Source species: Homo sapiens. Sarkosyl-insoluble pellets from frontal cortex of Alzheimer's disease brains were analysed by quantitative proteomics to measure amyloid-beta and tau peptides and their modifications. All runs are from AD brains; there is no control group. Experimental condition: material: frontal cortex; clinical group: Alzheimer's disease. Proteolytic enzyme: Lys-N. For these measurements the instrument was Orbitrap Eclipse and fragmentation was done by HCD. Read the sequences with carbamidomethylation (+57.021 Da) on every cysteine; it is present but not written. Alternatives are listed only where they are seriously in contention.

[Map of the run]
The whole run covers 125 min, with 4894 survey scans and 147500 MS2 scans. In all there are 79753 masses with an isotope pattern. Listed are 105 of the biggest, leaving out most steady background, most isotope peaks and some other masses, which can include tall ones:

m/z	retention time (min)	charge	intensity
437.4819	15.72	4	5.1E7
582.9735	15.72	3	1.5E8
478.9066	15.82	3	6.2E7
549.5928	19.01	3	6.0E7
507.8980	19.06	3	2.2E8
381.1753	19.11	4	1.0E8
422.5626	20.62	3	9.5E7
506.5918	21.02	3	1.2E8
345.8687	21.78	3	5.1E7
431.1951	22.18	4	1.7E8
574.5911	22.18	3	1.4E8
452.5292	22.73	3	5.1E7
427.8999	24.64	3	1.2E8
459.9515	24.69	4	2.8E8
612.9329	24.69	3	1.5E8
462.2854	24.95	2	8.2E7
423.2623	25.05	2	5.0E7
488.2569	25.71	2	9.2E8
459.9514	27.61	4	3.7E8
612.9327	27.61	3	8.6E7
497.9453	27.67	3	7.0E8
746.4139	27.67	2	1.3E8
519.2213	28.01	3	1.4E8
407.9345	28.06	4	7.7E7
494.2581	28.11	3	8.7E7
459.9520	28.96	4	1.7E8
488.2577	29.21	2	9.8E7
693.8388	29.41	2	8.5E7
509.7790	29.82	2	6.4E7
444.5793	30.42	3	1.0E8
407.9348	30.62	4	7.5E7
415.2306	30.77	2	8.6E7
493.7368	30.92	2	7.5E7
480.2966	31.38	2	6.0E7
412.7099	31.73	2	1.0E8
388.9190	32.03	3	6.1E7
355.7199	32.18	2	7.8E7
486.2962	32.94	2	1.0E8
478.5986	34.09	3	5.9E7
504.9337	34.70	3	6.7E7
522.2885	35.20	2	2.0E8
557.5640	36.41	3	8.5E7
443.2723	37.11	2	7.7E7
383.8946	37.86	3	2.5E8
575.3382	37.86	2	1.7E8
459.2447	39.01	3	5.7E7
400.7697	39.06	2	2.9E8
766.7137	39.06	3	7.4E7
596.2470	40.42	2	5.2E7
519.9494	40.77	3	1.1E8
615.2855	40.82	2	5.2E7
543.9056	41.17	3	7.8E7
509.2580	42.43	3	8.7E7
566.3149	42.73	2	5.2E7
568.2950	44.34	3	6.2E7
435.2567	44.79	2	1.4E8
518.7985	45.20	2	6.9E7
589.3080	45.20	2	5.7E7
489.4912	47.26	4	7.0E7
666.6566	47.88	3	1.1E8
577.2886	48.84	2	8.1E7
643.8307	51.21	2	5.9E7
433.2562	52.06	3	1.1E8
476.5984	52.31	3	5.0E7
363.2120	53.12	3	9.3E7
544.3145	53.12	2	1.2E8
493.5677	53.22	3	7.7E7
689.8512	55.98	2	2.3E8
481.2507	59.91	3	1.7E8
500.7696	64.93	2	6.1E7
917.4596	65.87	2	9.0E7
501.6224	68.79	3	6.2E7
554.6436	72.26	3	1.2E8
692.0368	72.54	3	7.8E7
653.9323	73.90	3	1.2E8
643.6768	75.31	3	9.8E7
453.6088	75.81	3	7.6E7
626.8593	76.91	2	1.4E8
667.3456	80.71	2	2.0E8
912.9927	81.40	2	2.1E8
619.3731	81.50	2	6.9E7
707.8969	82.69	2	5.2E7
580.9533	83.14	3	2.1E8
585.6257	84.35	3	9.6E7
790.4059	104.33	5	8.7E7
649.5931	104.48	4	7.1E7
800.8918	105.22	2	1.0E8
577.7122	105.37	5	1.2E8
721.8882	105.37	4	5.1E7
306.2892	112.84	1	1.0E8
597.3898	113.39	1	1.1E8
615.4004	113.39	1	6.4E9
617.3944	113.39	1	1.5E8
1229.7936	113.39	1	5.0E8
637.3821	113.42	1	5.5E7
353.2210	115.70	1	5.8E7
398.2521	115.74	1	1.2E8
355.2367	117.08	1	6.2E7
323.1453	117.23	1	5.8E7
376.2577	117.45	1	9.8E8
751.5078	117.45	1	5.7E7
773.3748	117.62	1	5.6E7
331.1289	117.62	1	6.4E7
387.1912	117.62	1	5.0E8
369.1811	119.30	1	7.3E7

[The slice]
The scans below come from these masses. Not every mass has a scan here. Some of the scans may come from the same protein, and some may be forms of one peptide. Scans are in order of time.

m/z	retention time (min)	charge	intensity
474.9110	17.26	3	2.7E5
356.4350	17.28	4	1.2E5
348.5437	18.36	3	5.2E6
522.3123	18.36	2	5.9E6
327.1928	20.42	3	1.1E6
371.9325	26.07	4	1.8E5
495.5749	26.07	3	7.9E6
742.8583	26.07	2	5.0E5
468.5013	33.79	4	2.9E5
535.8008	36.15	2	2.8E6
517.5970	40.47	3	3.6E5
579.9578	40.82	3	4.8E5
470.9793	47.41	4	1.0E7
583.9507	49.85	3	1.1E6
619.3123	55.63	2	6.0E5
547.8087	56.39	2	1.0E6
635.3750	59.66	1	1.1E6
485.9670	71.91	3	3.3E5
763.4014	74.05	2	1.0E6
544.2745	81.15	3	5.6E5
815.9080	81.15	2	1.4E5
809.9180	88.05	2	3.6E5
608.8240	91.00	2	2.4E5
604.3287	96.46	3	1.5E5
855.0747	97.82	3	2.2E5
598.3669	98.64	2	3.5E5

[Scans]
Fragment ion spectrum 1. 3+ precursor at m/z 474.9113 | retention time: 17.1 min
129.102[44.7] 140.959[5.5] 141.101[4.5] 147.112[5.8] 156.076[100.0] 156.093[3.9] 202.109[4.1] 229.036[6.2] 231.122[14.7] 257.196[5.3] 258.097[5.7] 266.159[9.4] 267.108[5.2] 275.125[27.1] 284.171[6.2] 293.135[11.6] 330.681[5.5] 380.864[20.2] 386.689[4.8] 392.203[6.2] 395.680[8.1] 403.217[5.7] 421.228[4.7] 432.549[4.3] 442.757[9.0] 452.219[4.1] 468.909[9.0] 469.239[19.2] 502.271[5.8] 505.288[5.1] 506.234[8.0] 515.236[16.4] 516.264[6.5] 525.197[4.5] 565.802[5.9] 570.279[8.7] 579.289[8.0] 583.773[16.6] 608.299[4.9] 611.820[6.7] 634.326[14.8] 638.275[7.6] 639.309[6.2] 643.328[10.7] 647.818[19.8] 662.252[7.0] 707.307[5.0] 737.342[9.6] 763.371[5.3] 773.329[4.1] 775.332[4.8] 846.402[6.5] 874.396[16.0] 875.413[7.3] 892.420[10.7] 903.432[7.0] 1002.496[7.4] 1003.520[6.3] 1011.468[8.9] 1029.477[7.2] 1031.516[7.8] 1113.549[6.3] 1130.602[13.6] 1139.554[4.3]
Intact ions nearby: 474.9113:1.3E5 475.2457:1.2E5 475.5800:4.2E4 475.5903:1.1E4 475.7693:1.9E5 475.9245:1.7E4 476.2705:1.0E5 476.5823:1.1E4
Peptide candidates:
#1 KKHHEEEIVHH - 0.99
Protein: ATPase inhibitor, mitochondrial (ATP5IF1, Q9UII2)
Fragment annotation:
| m/z | ion |
|---|---|
| 156.08 | y1 |
| 129.10 | b2^2 |
| 275.13 | y2-H2O |
| 647.82 | y10^2 |
| 469.24 | prec-NH3^3 |
| 583.77 | y9^2 |
| 515.24 | y8^2 |
| 874.40 | y7-H2O |
| 634.33 | y5 |
| 1130.60 | b9 |
| 293.14 | y2 |
| 643.33 | b5-NH3 |
| 892.42 | y7 |
| 266.16 | b4^2 |
| 468.91 | prec-H2O^3 |
| 1011.47 | y8-H2O |
| 506.23 | y8-H2O^2 |
| 1031.52 | b8 |
| 1029.48 | y8 |
| 516.26 | b8^2 |
| 1113.55 | b9-NH3 |
| 639.31 | y10-NH3^2 |
| 392.20 | y3 |
| 565.80 | b9^2 |
| 403.22 | internal KHH |
| 330.68 | b5^2 |
| 763.37 | y6 |
| 257.20 | b2 |
| 267.11 | internal HE |
| 505.29 | y4 |
| 386.69 | b6-NH3^2 |

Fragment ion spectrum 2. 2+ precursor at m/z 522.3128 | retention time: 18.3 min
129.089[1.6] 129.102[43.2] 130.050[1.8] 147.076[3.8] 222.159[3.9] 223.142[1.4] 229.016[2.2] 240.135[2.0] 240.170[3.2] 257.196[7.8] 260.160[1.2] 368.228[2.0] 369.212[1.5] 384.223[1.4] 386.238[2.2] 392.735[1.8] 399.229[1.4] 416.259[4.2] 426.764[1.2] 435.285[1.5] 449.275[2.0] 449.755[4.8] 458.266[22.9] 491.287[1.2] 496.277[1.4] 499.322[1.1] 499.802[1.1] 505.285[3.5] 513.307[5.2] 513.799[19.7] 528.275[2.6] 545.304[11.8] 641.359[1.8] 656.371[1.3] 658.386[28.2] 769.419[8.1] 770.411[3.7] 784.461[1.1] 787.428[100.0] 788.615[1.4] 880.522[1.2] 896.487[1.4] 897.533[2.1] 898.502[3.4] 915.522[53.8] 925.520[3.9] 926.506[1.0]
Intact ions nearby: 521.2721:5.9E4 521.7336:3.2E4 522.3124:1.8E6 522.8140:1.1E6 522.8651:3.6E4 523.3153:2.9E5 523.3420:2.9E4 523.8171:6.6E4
Peptide candidates:
#1 KKEIERLQ - 0.90
#2 KKELERLQ - 0.05
Protein: ATPase inhibitor, mitochondrial (ATP5IF1, Q9UII2) (or a close relative)
Fragment annotation for the leading candidate:
| m/z | ion |
|---|---|
| 787.43 | y6 |
| 915.52 | y7 |
| 658.39 | y5 |
| 458.27 | y7^2 |
| 513.80 | prec-NH3^2 |
| 545.30 | y4 |
| 769.42 | y6-H2O |
| 257.20 | b2 |
| 513.31 | prec-H2O^2 |
| 449.76 | y7-NH3^2 |
| 416.26 | y3 |
| 147.08 | y1 |
| 898.50 | y7-NH3 |
| 240.17 | b2-NH3 |
| 528.28 | y4-NH3 |
| 386.24 | b3 |
| 449.28 | b7^2 |
| 368.23 | b3-H2O |
| 130.05 | y1-NH3 |
| 641.36 | y5-NH3 |
| 392.74 | b6^2 |
| 369.21 | b3-NH3 |
| 399.23 | y3-NH3 |
| 384.22 | b6-NH3^2 |
| 260.16 | y2 |
| 880.52 | b7-NH3 |
| 784.46 | b6 |
| 499.32 | b4 |

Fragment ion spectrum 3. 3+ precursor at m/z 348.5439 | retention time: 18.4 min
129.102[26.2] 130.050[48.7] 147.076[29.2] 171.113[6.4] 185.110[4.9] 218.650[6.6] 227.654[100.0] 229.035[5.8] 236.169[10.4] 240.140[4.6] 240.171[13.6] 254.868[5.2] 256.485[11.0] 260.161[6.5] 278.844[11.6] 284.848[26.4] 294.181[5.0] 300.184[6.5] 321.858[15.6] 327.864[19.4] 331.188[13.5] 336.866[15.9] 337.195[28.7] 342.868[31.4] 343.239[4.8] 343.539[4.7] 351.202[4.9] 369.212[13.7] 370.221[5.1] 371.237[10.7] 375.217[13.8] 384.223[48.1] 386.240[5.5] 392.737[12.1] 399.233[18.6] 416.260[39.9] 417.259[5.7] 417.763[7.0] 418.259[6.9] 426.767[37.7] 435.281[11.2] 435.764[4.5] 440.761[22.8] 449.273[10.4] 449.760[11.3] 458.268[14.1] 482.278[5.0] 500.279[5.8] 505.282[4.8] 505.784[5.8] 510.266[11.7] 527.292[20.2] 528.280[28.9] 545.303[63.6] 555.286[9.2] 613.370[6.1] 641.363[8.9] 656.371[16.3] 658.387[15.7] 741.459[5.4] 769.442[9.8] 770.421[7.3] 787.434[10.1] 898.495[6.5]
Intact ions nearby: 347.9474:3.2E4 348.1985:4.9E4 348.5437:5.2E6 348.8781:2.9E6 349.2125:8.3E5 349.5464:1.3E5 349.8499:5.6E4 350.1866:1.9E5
Same neutral mass as scan 2, in a different charge state and at about the same time. Shared peaks include that scan's b7^2, y1, y2, y3, y4, y5, y6 and y7^2.
Peptide candidates:
#1 KKEIERLQ - 0.90
#2 KKELERLQ - 0.05
Protein: ATPase inhibitor, mitochondrial (ATP5IF1, Q9UII2) (or a close relative)
Fragment annotation for the leading candidate:
| m/z | ion |
|---|---|
| 545.30 | y4 |
| 130.05 | y1-NH3 |
| 384.22 | b6-NH3^2 |
| 416.26 | y3 |
| 342.87 | prec-NH3^3 |
| 147.08 | y1 |
| 528.28 | y4-NH3 |
| 129.10 | b2^2 |
| 440.76 | b7-NH3^2 |
| 527.29 | y4-H2O |
| 399.23 | y3-NH3 |
| 658.39 | y5 |
| 458.27 | y7^2 |
| 369.21 | b3-NH3 |
| 240.17 | b2-NH3 |
| 392.74 | b6^2 |
| 449.27 | b7^2 |
| 787.43 | y6 |
| 641.36 | y5-NH3 |
| 260.16 | y2 |
| 898.50 | y7-NH3 |
| 386.24 | b3 |
| 185.11 | b3-NH3^2 |

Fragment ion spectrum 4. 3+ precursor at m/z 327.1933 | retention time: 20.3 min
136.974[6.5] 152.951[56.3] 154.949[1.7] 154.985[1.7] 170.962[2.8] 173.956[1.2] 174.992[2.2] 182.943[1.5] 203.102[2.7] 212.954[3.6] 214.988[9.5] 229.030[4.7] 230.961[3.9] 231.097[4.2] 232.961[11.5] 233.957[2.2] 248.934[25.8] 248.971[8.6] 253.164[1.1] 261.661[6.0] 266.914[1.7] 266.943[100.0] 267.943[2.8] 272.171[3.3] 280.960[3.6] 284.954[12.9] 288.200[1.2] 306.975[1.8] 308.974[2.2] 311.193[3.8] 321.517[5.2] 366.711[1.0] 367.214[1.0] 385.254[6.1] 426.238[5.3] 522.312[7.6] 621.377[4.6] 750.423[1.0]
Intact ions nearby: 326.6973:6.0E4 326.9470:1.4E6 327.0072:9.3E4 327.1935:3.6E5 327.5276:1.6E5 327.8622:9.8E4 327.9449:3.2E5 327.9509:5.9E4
Peptide candidates:
#1 KTEVHIRP - 0.90
Protein: Cytosol aminopeptidase (LAP3, P28838)
Fragment annotation:
| m/z | ion |
|---|---|
| 522.31 | y4 |
| 385.25 | y3 |
| 261.66 | y4^2 |
| 426.24 | y7^2 |
| 321.52 | prec-NH3^3 |
| 621.38 | y5 |
| 311.19 | y5^2 |
| 272.17 | y2 |
| 366.71 | y6-H2O^2 |
| 750.42 | y6 |

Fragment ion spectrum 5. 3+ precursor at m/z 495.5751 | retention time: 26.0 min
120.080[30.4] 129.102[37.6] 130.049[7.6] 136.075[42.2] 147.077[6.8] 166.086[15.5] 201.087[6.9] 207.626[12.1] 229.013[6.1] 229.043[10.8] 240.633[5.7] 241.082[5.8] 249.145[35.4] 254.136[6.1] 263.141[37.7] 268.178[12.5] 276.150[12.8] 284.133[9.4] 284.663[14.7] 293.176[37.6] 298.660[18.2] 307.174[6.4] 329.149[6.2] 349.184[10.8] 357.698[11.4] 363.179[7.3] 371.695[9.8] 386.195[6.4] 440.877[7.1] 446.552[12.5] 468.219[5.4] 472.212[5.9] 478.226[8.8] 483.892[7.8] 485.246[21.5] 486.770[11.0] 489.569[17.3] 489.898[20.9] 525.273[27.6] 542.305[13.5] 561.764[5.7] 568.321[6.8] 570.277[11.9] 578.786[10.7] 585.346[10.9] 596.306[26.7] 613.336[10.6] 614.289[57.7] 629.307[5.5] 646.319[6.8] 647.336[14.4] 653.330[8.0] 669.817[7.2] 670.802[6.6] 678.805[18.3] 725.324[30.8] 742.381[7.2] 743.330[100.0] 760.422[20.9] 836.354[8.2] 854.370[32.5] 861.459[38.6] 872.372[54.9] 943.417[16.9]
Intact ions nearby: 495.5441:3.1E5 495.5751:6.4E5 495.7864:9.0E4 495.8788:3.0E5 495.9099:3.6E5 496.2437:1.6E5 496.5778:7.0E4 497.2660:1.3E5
Peptide candidates:
#1 KREQAEEERYF - 0.99
Protein: ATPase inhibitor, mitochondrial (ATP5IF1, Q9UII2)
Fragment annotation:
| m/z | ion |
|---|---|
| 743.33 | y5 |
| 614.29 | y4 |
| 872.37 | y6 |
| 136.08 | imm. Y |
| 263.14 | b4-NH3^2 |
| 854.37 | y6-H2O |
| 725.32 | y5-H2O |
| 120.08 | imm. F |
| 525.27 | b4-NH3 |
| 596.31 | b5-NH3 |
| 485.25 | y3 |
| 489.90 | prec-NH3^3 |
| 678.81 | y10^2 |
| 298.66 | b5-NH3^2 |
| 489.57 | prec-H2O^3 |
| 943.42 | y7 |
| 166.09 | y1 |
| 542.31 | b4 |
| 268.18 | b2-NH3 |
| 207.63 | b3^2 |
| 570.28 | b9-NH3^2 |
| 585.35 | a5 |
| 578.79 | b9^2 |
| 613.34 | b5 |
| 371.70 | b6^2 |
| 363.18 | b6-NH3^2 |
| 742.38 | b6 |
| 669.82 | y10-H2O^2 |
| 201.09 | internal AE |
| 307.17 | b5^2 |
| 329.15 | y2 |
| 472.21 | y7^2 |
| 468.22 | y3-NH3 |

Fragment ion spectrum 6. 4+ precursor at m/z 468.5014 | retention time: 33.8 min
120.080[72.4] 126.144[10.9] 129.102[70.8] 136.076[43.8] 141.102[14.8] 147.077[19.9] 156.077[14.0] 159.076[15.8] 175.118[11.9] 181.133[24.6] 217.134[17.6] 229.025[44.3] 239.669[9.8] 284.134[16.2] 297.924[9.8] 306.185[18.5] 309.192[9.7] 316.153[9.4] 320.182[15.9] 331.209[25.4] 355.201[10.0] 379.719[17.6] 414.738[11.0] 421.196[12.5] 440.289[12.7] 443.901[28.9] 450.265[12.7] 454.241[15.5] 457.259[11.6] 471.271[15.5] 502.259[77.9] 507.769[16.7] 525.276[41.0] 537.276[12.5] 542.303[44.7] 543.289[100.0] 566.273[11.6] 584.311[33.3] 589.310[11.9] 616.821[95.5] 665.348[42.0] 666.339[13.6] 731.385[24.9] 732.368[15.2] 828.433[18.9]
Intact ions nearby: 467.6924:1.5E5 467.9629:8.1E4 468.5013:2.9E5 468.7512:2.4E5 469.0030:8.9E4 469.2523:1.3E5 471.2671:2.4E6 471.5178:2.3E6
Peptide candidates:
#1 KRGEAPFAQRIDPTRE - 0.90
Protein: Cytochrome c oxidase assembly factor 3 homolog, mitochondrial (COA3, Q9Y2R0)
Fragment annotation:
| m/z | ion |
|---|---|
| 543.29 | y9^2 |
| 616.82 | y10^2 |
| 502.26 | y4 |
| 120.08 | imm. F |
| 542.30 | b5 |
| 665.35 | y11^2 |
| 525.28 | b5-NH3 |
| 443.90 | y11^3 |
| 507.77 | y8^2 |
| 320.18 | b6^2 |
| 454.24 | b4-NH3 |
| 471.27 | b4 |

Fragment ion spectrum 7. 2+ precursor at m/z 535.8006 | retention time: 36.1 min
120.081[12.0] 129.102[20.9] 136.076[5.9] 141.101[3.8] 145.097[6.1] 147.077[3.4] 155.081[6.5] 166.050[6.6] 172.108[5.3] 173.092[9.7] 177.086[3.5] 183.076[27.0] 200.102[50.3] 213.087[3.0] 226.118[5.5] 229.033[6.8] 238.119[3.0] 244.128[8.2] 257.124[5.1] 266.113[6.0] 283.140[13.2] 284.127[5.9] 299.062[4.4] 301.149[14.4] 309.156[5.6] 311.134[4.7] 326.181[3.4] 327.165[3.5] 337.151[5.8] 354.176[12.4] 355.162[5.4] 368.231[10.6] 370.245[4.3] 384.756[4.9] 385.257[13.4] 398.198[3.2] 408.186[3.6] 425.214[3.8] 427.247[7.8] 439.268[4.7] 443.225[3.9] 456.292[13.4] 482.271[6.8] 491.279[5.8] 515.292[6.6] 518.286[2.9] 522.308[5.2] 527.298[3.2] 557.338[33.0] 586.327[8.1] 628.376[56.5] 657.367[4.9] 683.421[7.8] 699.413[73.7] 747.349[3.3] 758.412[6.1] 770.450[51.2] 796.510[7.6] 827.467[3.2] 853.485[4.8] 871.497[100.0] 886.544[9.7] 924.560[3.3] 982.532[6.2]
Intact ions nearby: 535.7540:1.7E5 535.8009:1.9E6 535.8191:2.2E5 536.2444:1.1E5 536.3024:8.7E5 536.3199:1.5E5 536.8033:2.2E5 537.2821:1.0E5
Peptide candidates:
#1 AQTAAATAPRI - 0.99
Protein: Succinate dehydrogenase [ubiquinone] iron-sulfur subunit, mitochondrial (SDHB, P21912)
Fragment annotation:
| m/z | ion |
|---|---|
| 871.50 | y9 |
| 699.41 | y7 |
| 628.38 | y6 |
| 770.45 | y8 |
| 200.10 | b2 |
| 557.34 | y5 |
| 183.08 | b2-NH3 |
| 301.15 | b3 |
| 456.29 | y4 |
| 385.26 | y3 |
| 283.14 | b3-H2O |
| 354.18 | b4-H2O |
| 368.23 | y3-NH3 |
| 173.09 | internal TA |
| 244.13 | internal TAA |
| 427.25 | y9-H2O^2 |
| 155.08 | internal TA-H2O |
| 982.53 | y10-NH3 |
| 145.10 | internal TA-CO |
| 491.28 | y10-H2O^2 |
| 226.12 | internal TAA-H2O |
| 355.16 | b4-NH3 |
| 172.11 | a2 |
| 853.49 | y9-H2O |
| 439.27 | y4-NH3 |
| 443.23 | b5 |
| 425.21 | b5-H2O |

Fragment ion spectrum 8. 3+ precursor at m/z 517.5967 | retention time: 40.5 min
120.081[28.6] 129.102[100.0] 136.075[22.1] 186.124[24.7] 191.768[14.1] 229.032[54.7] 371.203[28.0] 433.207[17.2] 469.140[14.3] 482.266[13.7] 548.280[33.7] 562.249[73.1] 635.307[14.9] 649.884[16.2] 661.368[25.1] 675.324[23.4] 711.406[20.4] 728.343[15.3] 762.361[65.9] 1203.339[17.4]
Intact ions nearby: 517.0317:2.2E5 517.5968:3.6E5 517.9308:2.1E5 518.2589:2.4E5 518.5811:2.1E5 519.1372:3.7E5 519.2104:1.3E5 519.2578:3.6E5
Peptide candidates:
#1 KQQYLQSIEERE - 0.99
Protein: Succinate dehydrogenase [ubiquinone] iron-sulfur subunit, mitochondrial (SDHB, P21912)
Fragment annotation:
| m/z | ion |
|---|---|
| 562.25 | y4 |
| 762.36 | y6 |
| 548.28 | b4 |
| 120.08 | b2-H2O^2 |
| 661.37 | b5 |
| 675.32 | y5 |
| 136.08 | imm. Y |
| 433.21 | y3 |

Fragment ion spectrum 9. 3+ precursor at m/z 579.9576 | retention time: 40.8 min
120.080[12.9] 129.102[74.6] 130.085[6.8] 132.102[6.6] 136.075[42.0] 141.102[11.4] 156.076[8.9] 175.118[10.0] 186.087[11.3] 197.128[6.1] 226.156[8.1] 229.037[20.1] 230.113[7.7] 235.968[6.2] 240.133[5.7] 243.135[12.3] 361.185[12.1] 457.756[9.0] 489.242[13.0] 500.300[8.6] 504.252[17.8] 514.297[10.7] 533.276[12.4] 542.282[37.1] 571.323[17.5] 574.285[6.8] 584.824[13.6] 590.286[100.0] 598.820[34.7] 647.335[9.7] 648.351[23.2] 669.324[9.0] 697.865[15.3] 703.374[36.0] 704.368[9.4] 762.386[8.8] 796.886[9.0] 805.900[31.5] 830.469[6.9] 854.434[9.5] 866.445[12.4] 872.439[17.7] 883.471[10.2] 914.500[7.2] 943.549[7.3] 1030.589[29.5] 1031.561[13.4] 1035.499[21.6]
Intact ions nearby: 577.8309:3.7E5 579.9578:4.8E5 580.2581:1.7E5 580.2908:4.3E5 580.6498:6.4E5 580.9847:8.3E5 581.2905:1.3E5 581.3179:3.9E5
Peptide candidates:
#1 KEKEIDEYITQARD - 0.90
Protein: Receptor expression-enhancing protein 2 (REEP2, Q9BRK0)
Fragment annotation:
| m/z | ion |
|---|---|
| 590.29 | y5 |
| 136.08 | imm. Y |
| 703.37 | y6 |
| 1035.50 | b8 |
| 872.44 | b7 |
| 489.24 | y4 |
| 866.45 | y7 |
| 361.19 | y3 |
| 854.43 | b7-H2O |
| 796.89 | y13-NH3^2 |
| 574.29 | prec-NH3^3 |
| 240.13 | b2-H2O |

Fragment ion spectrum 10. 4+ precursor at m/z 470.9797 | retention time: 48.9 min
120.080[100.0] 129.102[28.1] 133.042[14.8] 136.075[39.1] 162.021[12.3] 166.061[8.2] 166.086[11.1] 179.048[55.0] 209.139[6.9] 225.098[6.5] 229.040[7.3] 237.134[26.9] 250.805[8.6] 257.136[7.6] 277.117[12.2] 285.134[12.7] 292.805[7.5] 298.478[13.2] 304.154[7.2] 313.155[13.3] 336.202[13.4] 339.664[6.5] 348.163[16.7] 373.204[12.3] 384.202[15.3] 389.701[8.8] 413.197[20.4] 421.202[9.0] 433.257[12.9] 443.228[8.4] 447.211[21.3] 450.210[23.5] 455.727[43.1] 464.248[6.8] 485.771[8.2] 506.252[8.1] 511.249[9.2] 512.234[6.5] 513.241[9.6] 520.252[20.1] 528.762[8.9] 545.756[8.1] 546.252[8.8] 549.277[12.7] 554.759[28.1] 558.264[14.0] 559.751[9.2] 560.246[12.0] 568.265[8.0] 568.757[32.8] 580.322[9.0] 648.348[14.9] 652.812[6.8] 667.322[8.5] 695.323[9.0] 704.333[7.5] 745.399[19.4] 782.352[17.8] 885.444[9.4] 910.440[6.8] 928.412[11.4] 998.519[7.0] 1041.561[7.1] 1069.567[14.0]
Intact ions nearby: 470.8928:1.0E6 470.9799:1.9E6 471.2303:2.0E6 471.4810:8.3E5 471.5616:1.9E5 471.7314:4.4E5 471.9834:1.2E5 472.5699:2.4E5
Peptide candidates: unassigned

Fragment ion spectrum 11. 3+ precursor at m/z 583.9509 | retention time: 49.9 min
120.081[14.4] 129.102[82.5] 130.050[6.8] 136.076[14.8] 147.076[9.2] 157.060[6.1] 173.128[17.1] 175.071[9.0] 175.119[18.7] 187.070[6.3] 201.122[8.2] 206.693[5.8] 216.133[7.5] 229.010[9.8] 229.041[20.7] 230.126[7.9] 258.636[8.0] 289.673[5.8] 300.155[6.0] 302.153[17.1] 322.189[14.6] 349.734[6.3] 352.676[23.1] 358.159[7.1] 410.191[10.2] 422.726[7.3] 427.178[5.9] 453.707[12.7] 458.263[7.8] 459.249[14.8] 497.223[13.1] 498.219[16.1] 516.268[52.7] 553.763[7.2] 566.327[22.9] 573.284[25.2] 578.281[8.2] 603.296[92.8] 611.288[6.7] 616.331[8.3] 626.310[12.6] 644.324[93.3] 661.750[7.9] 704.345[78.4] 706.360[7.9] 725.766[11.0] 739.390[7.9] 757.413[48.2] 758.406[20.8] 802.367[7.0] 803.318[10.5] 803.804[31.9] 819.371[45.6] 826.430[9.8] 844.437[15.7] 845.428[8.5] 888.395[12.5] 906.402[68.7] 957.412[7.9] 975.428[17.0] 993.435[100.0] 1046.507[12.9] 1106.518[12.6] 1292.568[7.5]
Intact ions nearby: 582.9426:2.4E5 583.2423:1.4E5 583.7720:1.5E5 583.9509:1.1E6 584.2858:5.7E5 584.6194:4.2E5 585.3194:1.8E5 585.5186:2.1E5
Peptide candidates:
#1 KSLEDALSSDTSGHFR - 0.90
Fragment annotation:
| m/z | ion |
|---|---|
| 993.44 | y9 |
| 644.32 | b6 |
| 603.30 | y5 |
| 704.35 | y6 |
| 906.40 | y8 |
| 516.27 | y4 |
| 757.41 | b7 |
| 819.37 | y7 |
| 573.28 | b5 |
| 352.68 | y6^2 |
| 175.12 | y1 |
| 302.15 | y5^2 |
| 173.13 | internal SL-CO |
| 975.43 | y9-H2O |
| 844.44 | b8 |
| 459.25 | y3 |
| 322.19 | y2 |
| 120.08 | imm. F |
| 497.22 | y9^2 |
| 1046.51 | b10 |
| 453.71 | y8^2 |
| 626.31 | b6-H2O |
| 1106.52 | y10 |
| 888.40 | y8-H2O |
| 410.19 | y7^2 |
| 826.43 | b8-H2O |
| 147.08 | internal SS-CO |
| 175.07 | internal SS |
| 616.33 | a6 |
| 201.12 | internal SL |
| 578.28 | prec-NH3^3 |
| 258.64 | y4^2 |
| 739.39 | b7-H2O |
| 230.13 | y3^2 |
| 458.26 | b4 |
| 1292.57 | y12 |
| 216.13 | b2 |
| 422.73 | b8^2 |
| 553.76 | y10^2 |
| 358.16 | internal LED |
| 802.37 | y15-H2O^2 |
| 187.07 | internal DA |
| 157.06 | internal SS-H2O |
| 300.16 | internal DAL |

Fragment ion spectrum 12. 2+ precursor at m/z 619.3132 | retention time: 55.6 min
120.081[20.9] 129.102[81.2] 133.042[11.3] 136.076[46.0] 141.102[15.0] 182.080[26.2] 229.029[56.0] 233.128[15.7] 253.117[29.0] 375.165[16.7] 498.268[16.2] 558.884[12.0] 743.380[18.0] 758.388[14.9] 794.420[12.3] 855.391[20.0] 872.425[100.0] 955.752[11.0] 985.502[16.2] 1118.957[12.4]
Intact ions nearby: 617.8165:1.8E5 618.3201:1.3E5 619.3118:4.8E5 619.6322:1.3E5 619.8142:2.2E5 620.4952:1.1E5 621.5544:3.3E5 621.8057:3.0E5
Peptide candidates:
#1 KNPASPYNLAY - 0.99
Protein: Renin receptor (ATP6AP2, O75787)
Fragment annotation:
| m/z | ion |
|---|---|
| 872.43 | b8 |
| 136.08 | imm. Y |
| 253.12 | y2 |
| 182.08 | y1 |
| 855.39 | b8-NH3 |
| 375.17 | internal PYN |
| 985.50 | b9 |
| 498.27 | b5 |
| 758.39 | b7 |

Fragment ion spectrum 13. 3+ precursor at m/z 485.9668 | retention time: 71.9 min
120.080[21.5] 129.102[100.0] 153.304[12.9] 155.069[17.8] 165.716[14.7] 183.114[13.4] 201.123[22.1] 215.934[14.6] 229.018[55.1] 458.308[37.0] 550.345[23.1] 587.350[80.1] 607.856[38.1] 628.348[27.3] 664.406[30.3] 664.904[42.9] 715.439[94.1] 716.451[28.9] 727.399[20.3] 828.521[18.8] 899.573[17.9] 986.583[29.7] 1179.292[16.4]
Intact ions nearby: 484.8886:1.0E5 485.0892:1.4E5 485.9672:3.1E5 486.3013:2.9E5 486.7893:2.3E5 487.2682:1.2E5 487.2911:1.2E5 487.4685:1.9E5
Peptide candidates:
#1 KLDISAIKEIRLG - 0.99
Protein: Inactive phospholipase C-like protein 1 (PLCL1, Q15111)
Fragment annotation:
| m/z | ion |
|---|---|
| 715.44 | y6 |
| 587.35 | y5 |
| 664.90 | y12^2 isotope |
| 607.86 | y11^2 |
| 458.31 | y4 |
| 664.41 | y12^2 |
| 986.58 | y9 |
| 550.35 | y10^2 |
| 201.12 | internal IS |
| 828.52 | y7 |
| 899.57 | y8 |
| 183.11 | internal IS-H2O |

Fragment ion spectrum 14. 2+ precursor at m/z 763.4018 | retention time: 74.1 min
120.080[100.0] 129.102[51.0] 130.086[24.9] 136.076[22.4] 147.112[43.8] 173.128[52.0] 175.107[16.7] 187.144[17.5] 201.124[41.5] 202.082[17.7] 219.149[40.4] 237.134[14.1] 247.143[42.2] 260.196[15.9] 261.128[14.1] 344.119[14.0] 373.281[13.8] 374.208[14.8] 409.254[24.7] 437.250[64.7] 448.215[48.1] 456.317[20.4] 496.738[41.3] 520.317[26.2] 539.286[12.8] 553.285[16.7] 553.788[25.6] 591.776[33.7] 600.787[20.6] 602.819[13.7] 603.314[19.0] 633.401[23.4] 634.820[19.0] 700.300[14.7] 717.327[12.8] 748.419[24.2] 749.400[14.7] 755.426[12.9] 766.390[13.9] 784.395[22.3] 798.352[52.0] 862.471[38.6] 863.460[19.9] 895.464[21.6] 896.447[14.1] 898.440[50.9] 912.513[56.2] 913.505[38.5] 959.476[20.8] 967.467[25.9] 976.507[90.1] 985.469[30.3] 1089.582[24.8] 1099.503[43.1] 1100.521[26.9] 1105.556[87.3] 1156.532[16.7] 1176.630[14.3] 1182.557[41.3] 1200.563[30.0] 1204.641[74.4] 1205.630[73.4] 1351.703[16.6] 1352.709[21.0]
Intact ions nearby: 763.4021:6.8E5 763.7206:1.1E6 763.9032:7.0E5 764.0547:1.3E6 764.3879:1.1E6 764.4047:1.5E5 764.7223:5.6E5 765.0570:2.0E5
Peptide candidates:
#1 KGSPNANEPPLVFVG - 0.90
Protein: Cytosol aminopeptidase (LAP3, P28838)
Fragment annotation:
| m/z | ion |
|---|---|
| 120.08 | imm. F |
| 1105.56 | b11 |
| 1204.64 | b12 |
| 448.22 | b9^2 |
| 496.74 | b10^2 |
| 1352.71 | b13 isotope |
| 175.11 | y2 |
| 553.29 | b11^2 |
| 1351.70 | b13 |
| 1176.63 | a12 |
| 602.82 | b12^2 |

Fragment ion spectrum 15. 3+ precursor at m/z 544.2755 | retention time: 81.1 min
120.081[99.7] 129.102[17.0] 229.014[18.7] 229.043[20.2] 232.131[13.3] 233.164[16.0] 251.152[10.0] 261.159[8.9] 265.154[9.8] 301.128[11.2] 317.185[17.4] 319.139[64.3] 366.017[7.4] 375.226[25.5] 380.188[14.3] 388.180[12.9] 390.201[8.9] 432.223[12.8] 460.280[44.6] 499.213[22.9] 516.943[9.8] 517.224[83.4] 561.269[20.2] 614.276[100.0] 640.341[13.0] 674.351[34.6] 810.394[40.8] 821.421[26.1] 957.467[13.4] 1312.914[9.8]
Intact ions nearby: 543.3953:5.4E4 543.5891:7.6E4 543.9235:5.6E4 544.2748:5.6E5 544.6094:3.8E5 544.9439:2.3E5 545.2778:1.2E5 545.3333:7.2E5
Peptide candidates:
#1 KGSDEPPVFLEIHY - 0.99
Protein: Cytosol aminopeptidase (LAP3, P28838)
Fragment annotation:
| m/z | ion |
|---|---|
| 614.28 | b6 |
| 120.08 | imm. F |
| 517.22 | b5 |
| 319.14 | y2 |
| 810.39 | b8 |
| 674.35 | y5 |
| 821.42 | y6 |
| 499.21 | b5-H2O |
| 561.27 | y4 |
| 233.16 | internal FL-CO |
| 957.47 | b9 |
| 388.18 | b4 |
| 432.22 | y3 |
| 301.13 | y2-H2O |
| 251.15 | internal IH |
| 390.20 | internal FLE |
| 261.16 | internal FL |

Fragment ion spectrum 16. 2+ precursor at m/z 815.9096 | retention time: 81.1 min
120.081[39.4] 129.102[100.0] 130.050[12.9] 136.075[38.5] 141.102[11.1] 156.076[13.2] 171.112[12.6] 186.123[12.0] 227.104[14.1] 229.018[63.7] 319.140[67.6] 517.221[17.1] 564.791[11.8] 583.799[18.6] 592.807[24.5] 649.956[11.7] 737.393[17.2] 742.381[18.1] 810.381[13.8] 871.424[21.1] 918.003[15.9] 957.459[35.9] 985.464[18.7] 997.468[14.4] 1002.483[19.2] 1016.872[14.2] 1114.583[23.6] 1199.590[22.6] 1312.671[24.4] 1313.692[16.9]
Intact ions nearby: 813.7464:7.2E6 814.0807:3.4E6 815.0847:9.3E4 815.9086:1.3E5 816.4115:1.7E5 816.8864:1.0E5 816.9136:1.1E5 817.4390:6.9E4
Same neutral mass as scan 15, at another charge and at about the same time. Recurring here: scan 15's b5, b8, b9 and y2.
Peptide candidates:
#1 KGSDEPPVFLEIHY - 0.90
Protein: Cytosol aminopeptidase (LAP3, P28838)
Fragment annotation:
| m/z | ion |
|---|---|
| 319.14 | y2 |
| 120.08 | imm. F |
| 136.08 | imm. Y |
| 957.46 | b9 |
| 1312.67 | b12 |
| 1114.58 | y9 |
| 1199.59 | b11 |
| 517.22 | b5 |
| 810.38 | b8 |
| 186.12 | b2 |

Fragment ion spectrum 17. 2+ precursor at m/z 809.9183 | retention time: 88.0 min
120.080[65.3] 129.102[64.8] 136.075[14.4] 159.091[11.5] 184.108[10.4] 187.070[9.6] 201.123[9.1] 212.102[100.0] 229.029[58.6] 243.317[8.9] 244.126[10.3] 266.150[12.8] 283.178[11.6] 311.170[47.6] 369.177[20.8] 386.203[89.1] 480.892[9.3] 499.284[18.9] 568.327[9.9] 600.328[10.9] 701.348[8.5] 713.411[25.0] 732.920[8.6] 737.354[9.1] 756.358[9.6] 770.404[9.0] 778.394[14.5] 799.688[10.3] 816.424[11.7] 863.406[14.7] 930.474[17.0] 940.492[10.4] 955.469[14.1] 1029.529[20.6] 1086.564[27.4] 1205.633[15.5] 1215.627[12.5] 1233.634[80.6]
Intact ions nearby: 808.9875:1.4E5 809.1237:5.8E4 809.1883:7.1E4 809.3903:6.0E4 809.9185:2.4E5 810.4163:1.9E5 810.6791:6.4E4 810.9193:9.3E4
Peptide candidates:
#1 KDGVVTIGCVGFPNVG - 0.99
Protein: Guanine nucleotide-binding protein-like 1 (GNL1, P36915)
Fragment annotation:
| m/z | ion |
|---|---|
| 212.10 | internal PN |
| 386.20 | y4 |
| 1233.63 | b12 |
| 120.08 | imm. F |
| 311.17 | internal PNV |
| 1086.56 | b11 |
| 713.41 | b7 |
| 369.18 | y4-NH3 |
| 1029.53 | b10 |
| 499.28 | b5 |
| 930.47 | b9 |
| 1205.63 | a12 |
| 1215.63 | b12-H2O |
| 600.33 | b6 |
| 184.11 | internal PN-CO |
| 244.13 | b2 |
| 201.12 | internal VT |

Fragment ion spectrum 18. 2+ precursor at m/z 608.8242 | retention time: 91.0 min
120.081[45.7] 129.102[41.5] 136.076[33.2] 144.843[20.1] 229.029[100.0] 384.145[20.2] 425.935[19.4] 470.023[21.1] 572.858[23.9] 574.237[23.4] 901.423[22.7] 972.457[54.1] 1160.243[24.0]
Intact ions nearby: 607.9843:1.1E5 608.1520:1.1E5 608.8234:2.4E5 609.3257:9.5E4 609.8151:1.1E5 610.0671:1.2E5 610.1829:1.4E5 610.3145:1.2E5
Peptide candidates:
#1 KCGPMVLDALI - 0.90
Protein: Succinate dehydrogenase [ubiquinone] iron-sulfur subunit, mitochondrial (SDHB, P21912)
Fragment annotation:
| m/z | ion |
|---|---|
| 972.46 | b9 |
| 574.24 | b5 |
| 901.42 | b8 |

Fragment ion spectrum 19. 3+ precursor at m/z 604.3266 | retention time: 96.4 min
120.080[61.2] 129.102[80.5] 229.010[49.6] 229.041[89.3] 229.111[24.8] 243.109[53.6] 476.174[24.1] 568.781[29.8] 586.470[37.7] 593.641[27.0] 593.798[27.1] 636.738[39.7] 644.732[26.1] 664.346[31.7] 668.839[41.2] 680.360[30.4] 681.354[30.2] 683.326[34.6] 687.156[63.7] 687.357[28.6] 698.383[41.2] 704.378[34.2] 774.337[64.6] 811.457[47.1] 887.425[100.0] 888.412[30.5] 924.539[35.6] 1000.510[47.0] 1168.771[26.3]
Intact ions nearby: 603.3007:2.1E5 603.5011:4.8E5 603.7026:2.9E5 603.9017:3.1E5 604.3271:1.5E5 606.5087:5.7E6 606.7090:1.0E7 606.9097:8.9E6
Peptide candidates:
#1 KQLEDCLILQTLLHS - 0.90
Protein: Rab3 GTPase-activating protein non-catalytic subunit (RAB3GAP2, Q9H2M9)
Fragment annotation:
| m/z | ion |
|---|---|
| 887.43 | b7 |
| 774.34 | b6 |
| 120.08 | b2-H2O^2 |
| 243.11 | y2 |
| 811.46 | y7 |
| 1000.51 | b8 |
| 698.38 | y6 |
| 924.54 | y8 |
| 680.36 | y6-H2O |
| 681.35 | y6-NH3 |

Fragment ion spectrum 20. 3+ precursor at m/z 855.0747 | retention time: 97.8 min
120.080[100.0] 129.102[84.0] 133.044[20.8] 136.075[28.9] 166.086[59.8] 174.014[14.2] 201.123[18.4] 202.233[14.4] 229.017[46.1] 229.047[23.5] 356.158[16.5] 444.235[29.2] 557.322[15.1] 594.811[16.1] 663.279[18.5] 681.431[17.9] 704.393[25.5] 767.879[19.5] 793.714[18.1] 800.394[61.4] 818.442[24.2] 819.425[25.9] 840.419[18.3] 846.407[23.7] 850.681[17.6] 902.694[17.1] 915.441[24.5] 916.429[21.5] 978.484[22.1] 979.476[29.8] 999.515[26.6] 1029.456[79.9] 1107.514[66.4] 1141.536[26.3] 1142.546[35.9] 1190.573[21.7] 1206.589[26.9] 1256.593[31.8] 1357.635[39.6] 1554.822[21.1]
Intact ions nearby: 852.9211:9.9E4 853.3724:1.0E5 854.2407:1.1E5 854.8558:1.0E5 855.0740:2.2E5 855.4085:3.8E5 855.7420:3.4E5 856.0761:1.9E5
Peptide candidates:
#1 KSLDLFNCEVTNLNDYRESVF - 0.99
Protein: Acidic leucine-rich nuclear phosphoprotein 32 family member B (ANP32B, Q92688)
Fragment annotation:
| m/z | ion |
|---|---|
| 120.08 | imm. F |
| 1029.46 | y8 |
| 1107.51 | b9 |
| 800.39 | y6 |
| 166.09 | y1 |
| 1357.64 | y11 |
| 1142.55 | y9 |
| 1256.59 | y10 |
| 136.08 | imm. Y |
| 1206.59 | b10 |
| 1141.54 | b19-NH3^2 |
| 704.39 | b6 |
| 818.44 | b7 |
| 978.48 | b8 |
| 1190.57 | b20-H2O^2 |
| 133.04 | imm. C(cam) |
| 767.88 | b13^2 |
| 201.12 | internal SL |
| 557.32 | b5 |

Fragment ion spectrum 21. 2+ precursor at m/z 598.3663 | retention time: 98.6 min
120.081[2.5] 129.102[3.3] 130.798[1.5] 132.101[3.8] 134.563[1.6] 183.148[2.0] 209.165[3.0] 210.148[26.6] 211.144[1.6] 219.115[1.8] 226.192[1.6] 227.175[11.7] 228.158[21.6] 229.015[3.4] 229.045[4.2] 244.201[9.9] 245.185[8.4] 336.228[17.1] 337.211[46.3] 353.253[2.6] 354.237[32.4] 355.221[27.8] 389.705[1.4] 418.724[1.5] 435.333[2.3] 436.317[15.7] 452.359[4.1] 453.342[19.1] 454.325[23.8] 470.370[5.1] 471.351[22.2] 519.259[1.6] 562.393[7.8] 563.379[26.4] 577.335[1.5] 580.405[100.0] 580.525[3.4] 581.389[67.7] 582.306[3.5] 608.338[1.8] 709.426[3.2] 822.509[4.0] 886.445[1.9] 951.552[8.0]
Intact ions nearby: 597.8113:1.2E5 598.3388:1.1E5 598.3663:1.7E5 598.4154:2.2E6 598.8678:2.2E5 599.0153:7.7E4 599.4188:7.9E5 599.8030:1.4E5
Peptide candidates:
#1 KIQPEILELI - 0.65
#2 PVVQLTAIEIL - 0.20
Protein: Engulfment and cell motility protein 1 (ELMO1, Q92556) (or a close relative), if the peptide is right
Fragment annotation for the leading candidate:
| m/z | ion |
|---|---|
| 355.22 | b6^2 |
| 227.18 | y2-H2O |
| 245.19 | y2 |
| 951.55 | b8 |
| 822.51 | b7 |
| 132.10 | y1 |
| 709.43 | b6 |

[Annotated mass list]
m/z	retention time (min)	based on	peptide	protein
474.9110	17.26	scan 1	KKHHEEEIVHH	ATP5IF1
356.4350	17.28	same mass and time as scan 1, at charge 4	KKHHEEEIVHH	ATP5IF1
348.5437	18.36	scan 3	KKEIERLQ	ATP5IF1 (or a close relative)
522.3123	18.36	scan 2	KKEIERLQ	ATP5IF1 (or a close relative)
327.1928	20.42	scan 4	KTEVHIRP	LAP3
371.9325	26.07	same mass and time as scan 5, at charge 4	KREQAEEERYF	ATP5IF1
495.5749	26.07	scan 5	KREQAEEERYF	ATP5IF1
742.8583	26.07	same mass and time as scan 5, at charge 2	KREQAEEERYF	ATP5IF1
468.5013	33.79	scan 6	KRGEAPFAQRIDPTRE	COA3
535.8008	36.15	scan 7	AQTAAATAPRI	SDHB
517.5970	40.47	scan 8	KQQYLQSIEERE	SDHB
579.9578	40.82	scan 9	KEKEIDEYITQARD	REEP2
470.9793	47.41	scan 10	unknown	-
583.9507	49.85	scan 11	KSLEDALSSDTSGHFR	-
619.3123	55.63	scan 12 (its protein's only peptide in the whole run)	KNPASPYNLAY	ATP6AP2 (rests on one peptide)
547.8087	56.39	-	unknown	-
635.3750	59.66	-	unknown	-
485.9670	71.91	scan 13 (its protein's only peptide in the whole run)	KLDISAIKEIRLG	PLCL1 (rests on one peptide)
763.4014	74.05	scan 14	KGSPNANEPPLVFVG	LAP3
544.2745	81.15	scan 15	KGSDEPPVFLEIHY	LAP3
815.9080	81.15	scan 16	KGSDEPPVFLEIHY	LAP3
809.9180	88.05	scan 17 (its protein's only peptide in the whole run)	KDGVVTIGCVGFPNVG	GNL1 (rests on one peptide)
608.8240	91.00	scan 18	KCGPMVLDALI	SDHB
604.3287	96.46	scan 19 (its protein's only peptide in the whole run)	KQLEDCLILQTLLHS	RAB3GAP2 (rests on one peptide)
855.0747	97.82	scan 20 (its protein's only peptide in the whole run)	KSLDLFNCEVTNLNDYRESVF	ANP32B (rests on one peptide)
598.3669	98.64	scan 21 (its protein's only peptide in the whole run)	KIQPEILELI (uncertain)	ELMO1 (or a close relative), if the peptide is right (rests on one peptide)

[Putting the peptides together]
- Scans 1, 2, 3 and 5: 3 peptides of ATPase inhibitor, mitochondrial (ATP5IF1, Q9UII2). These scans cover residues 49-59 and 71-89 of its 106 residues. 1 of the peptides could also come from a close relative.
- Scans 4, 14, 15 and 16: 3 peptides of Cytosol aminopeptidase (LAP3, P28838). These scans cover residues 229-236 and 253-281 of its 519 residues.
- Scans 7, 8 and 18: 3 peptides of Succinate dehydrogenase [ubiquinone] iron-sulfur subunit, mitochondrial (SDHB, P21912). These scans cover residues 29-39, 67-77 and 167-178 of its 280 residues.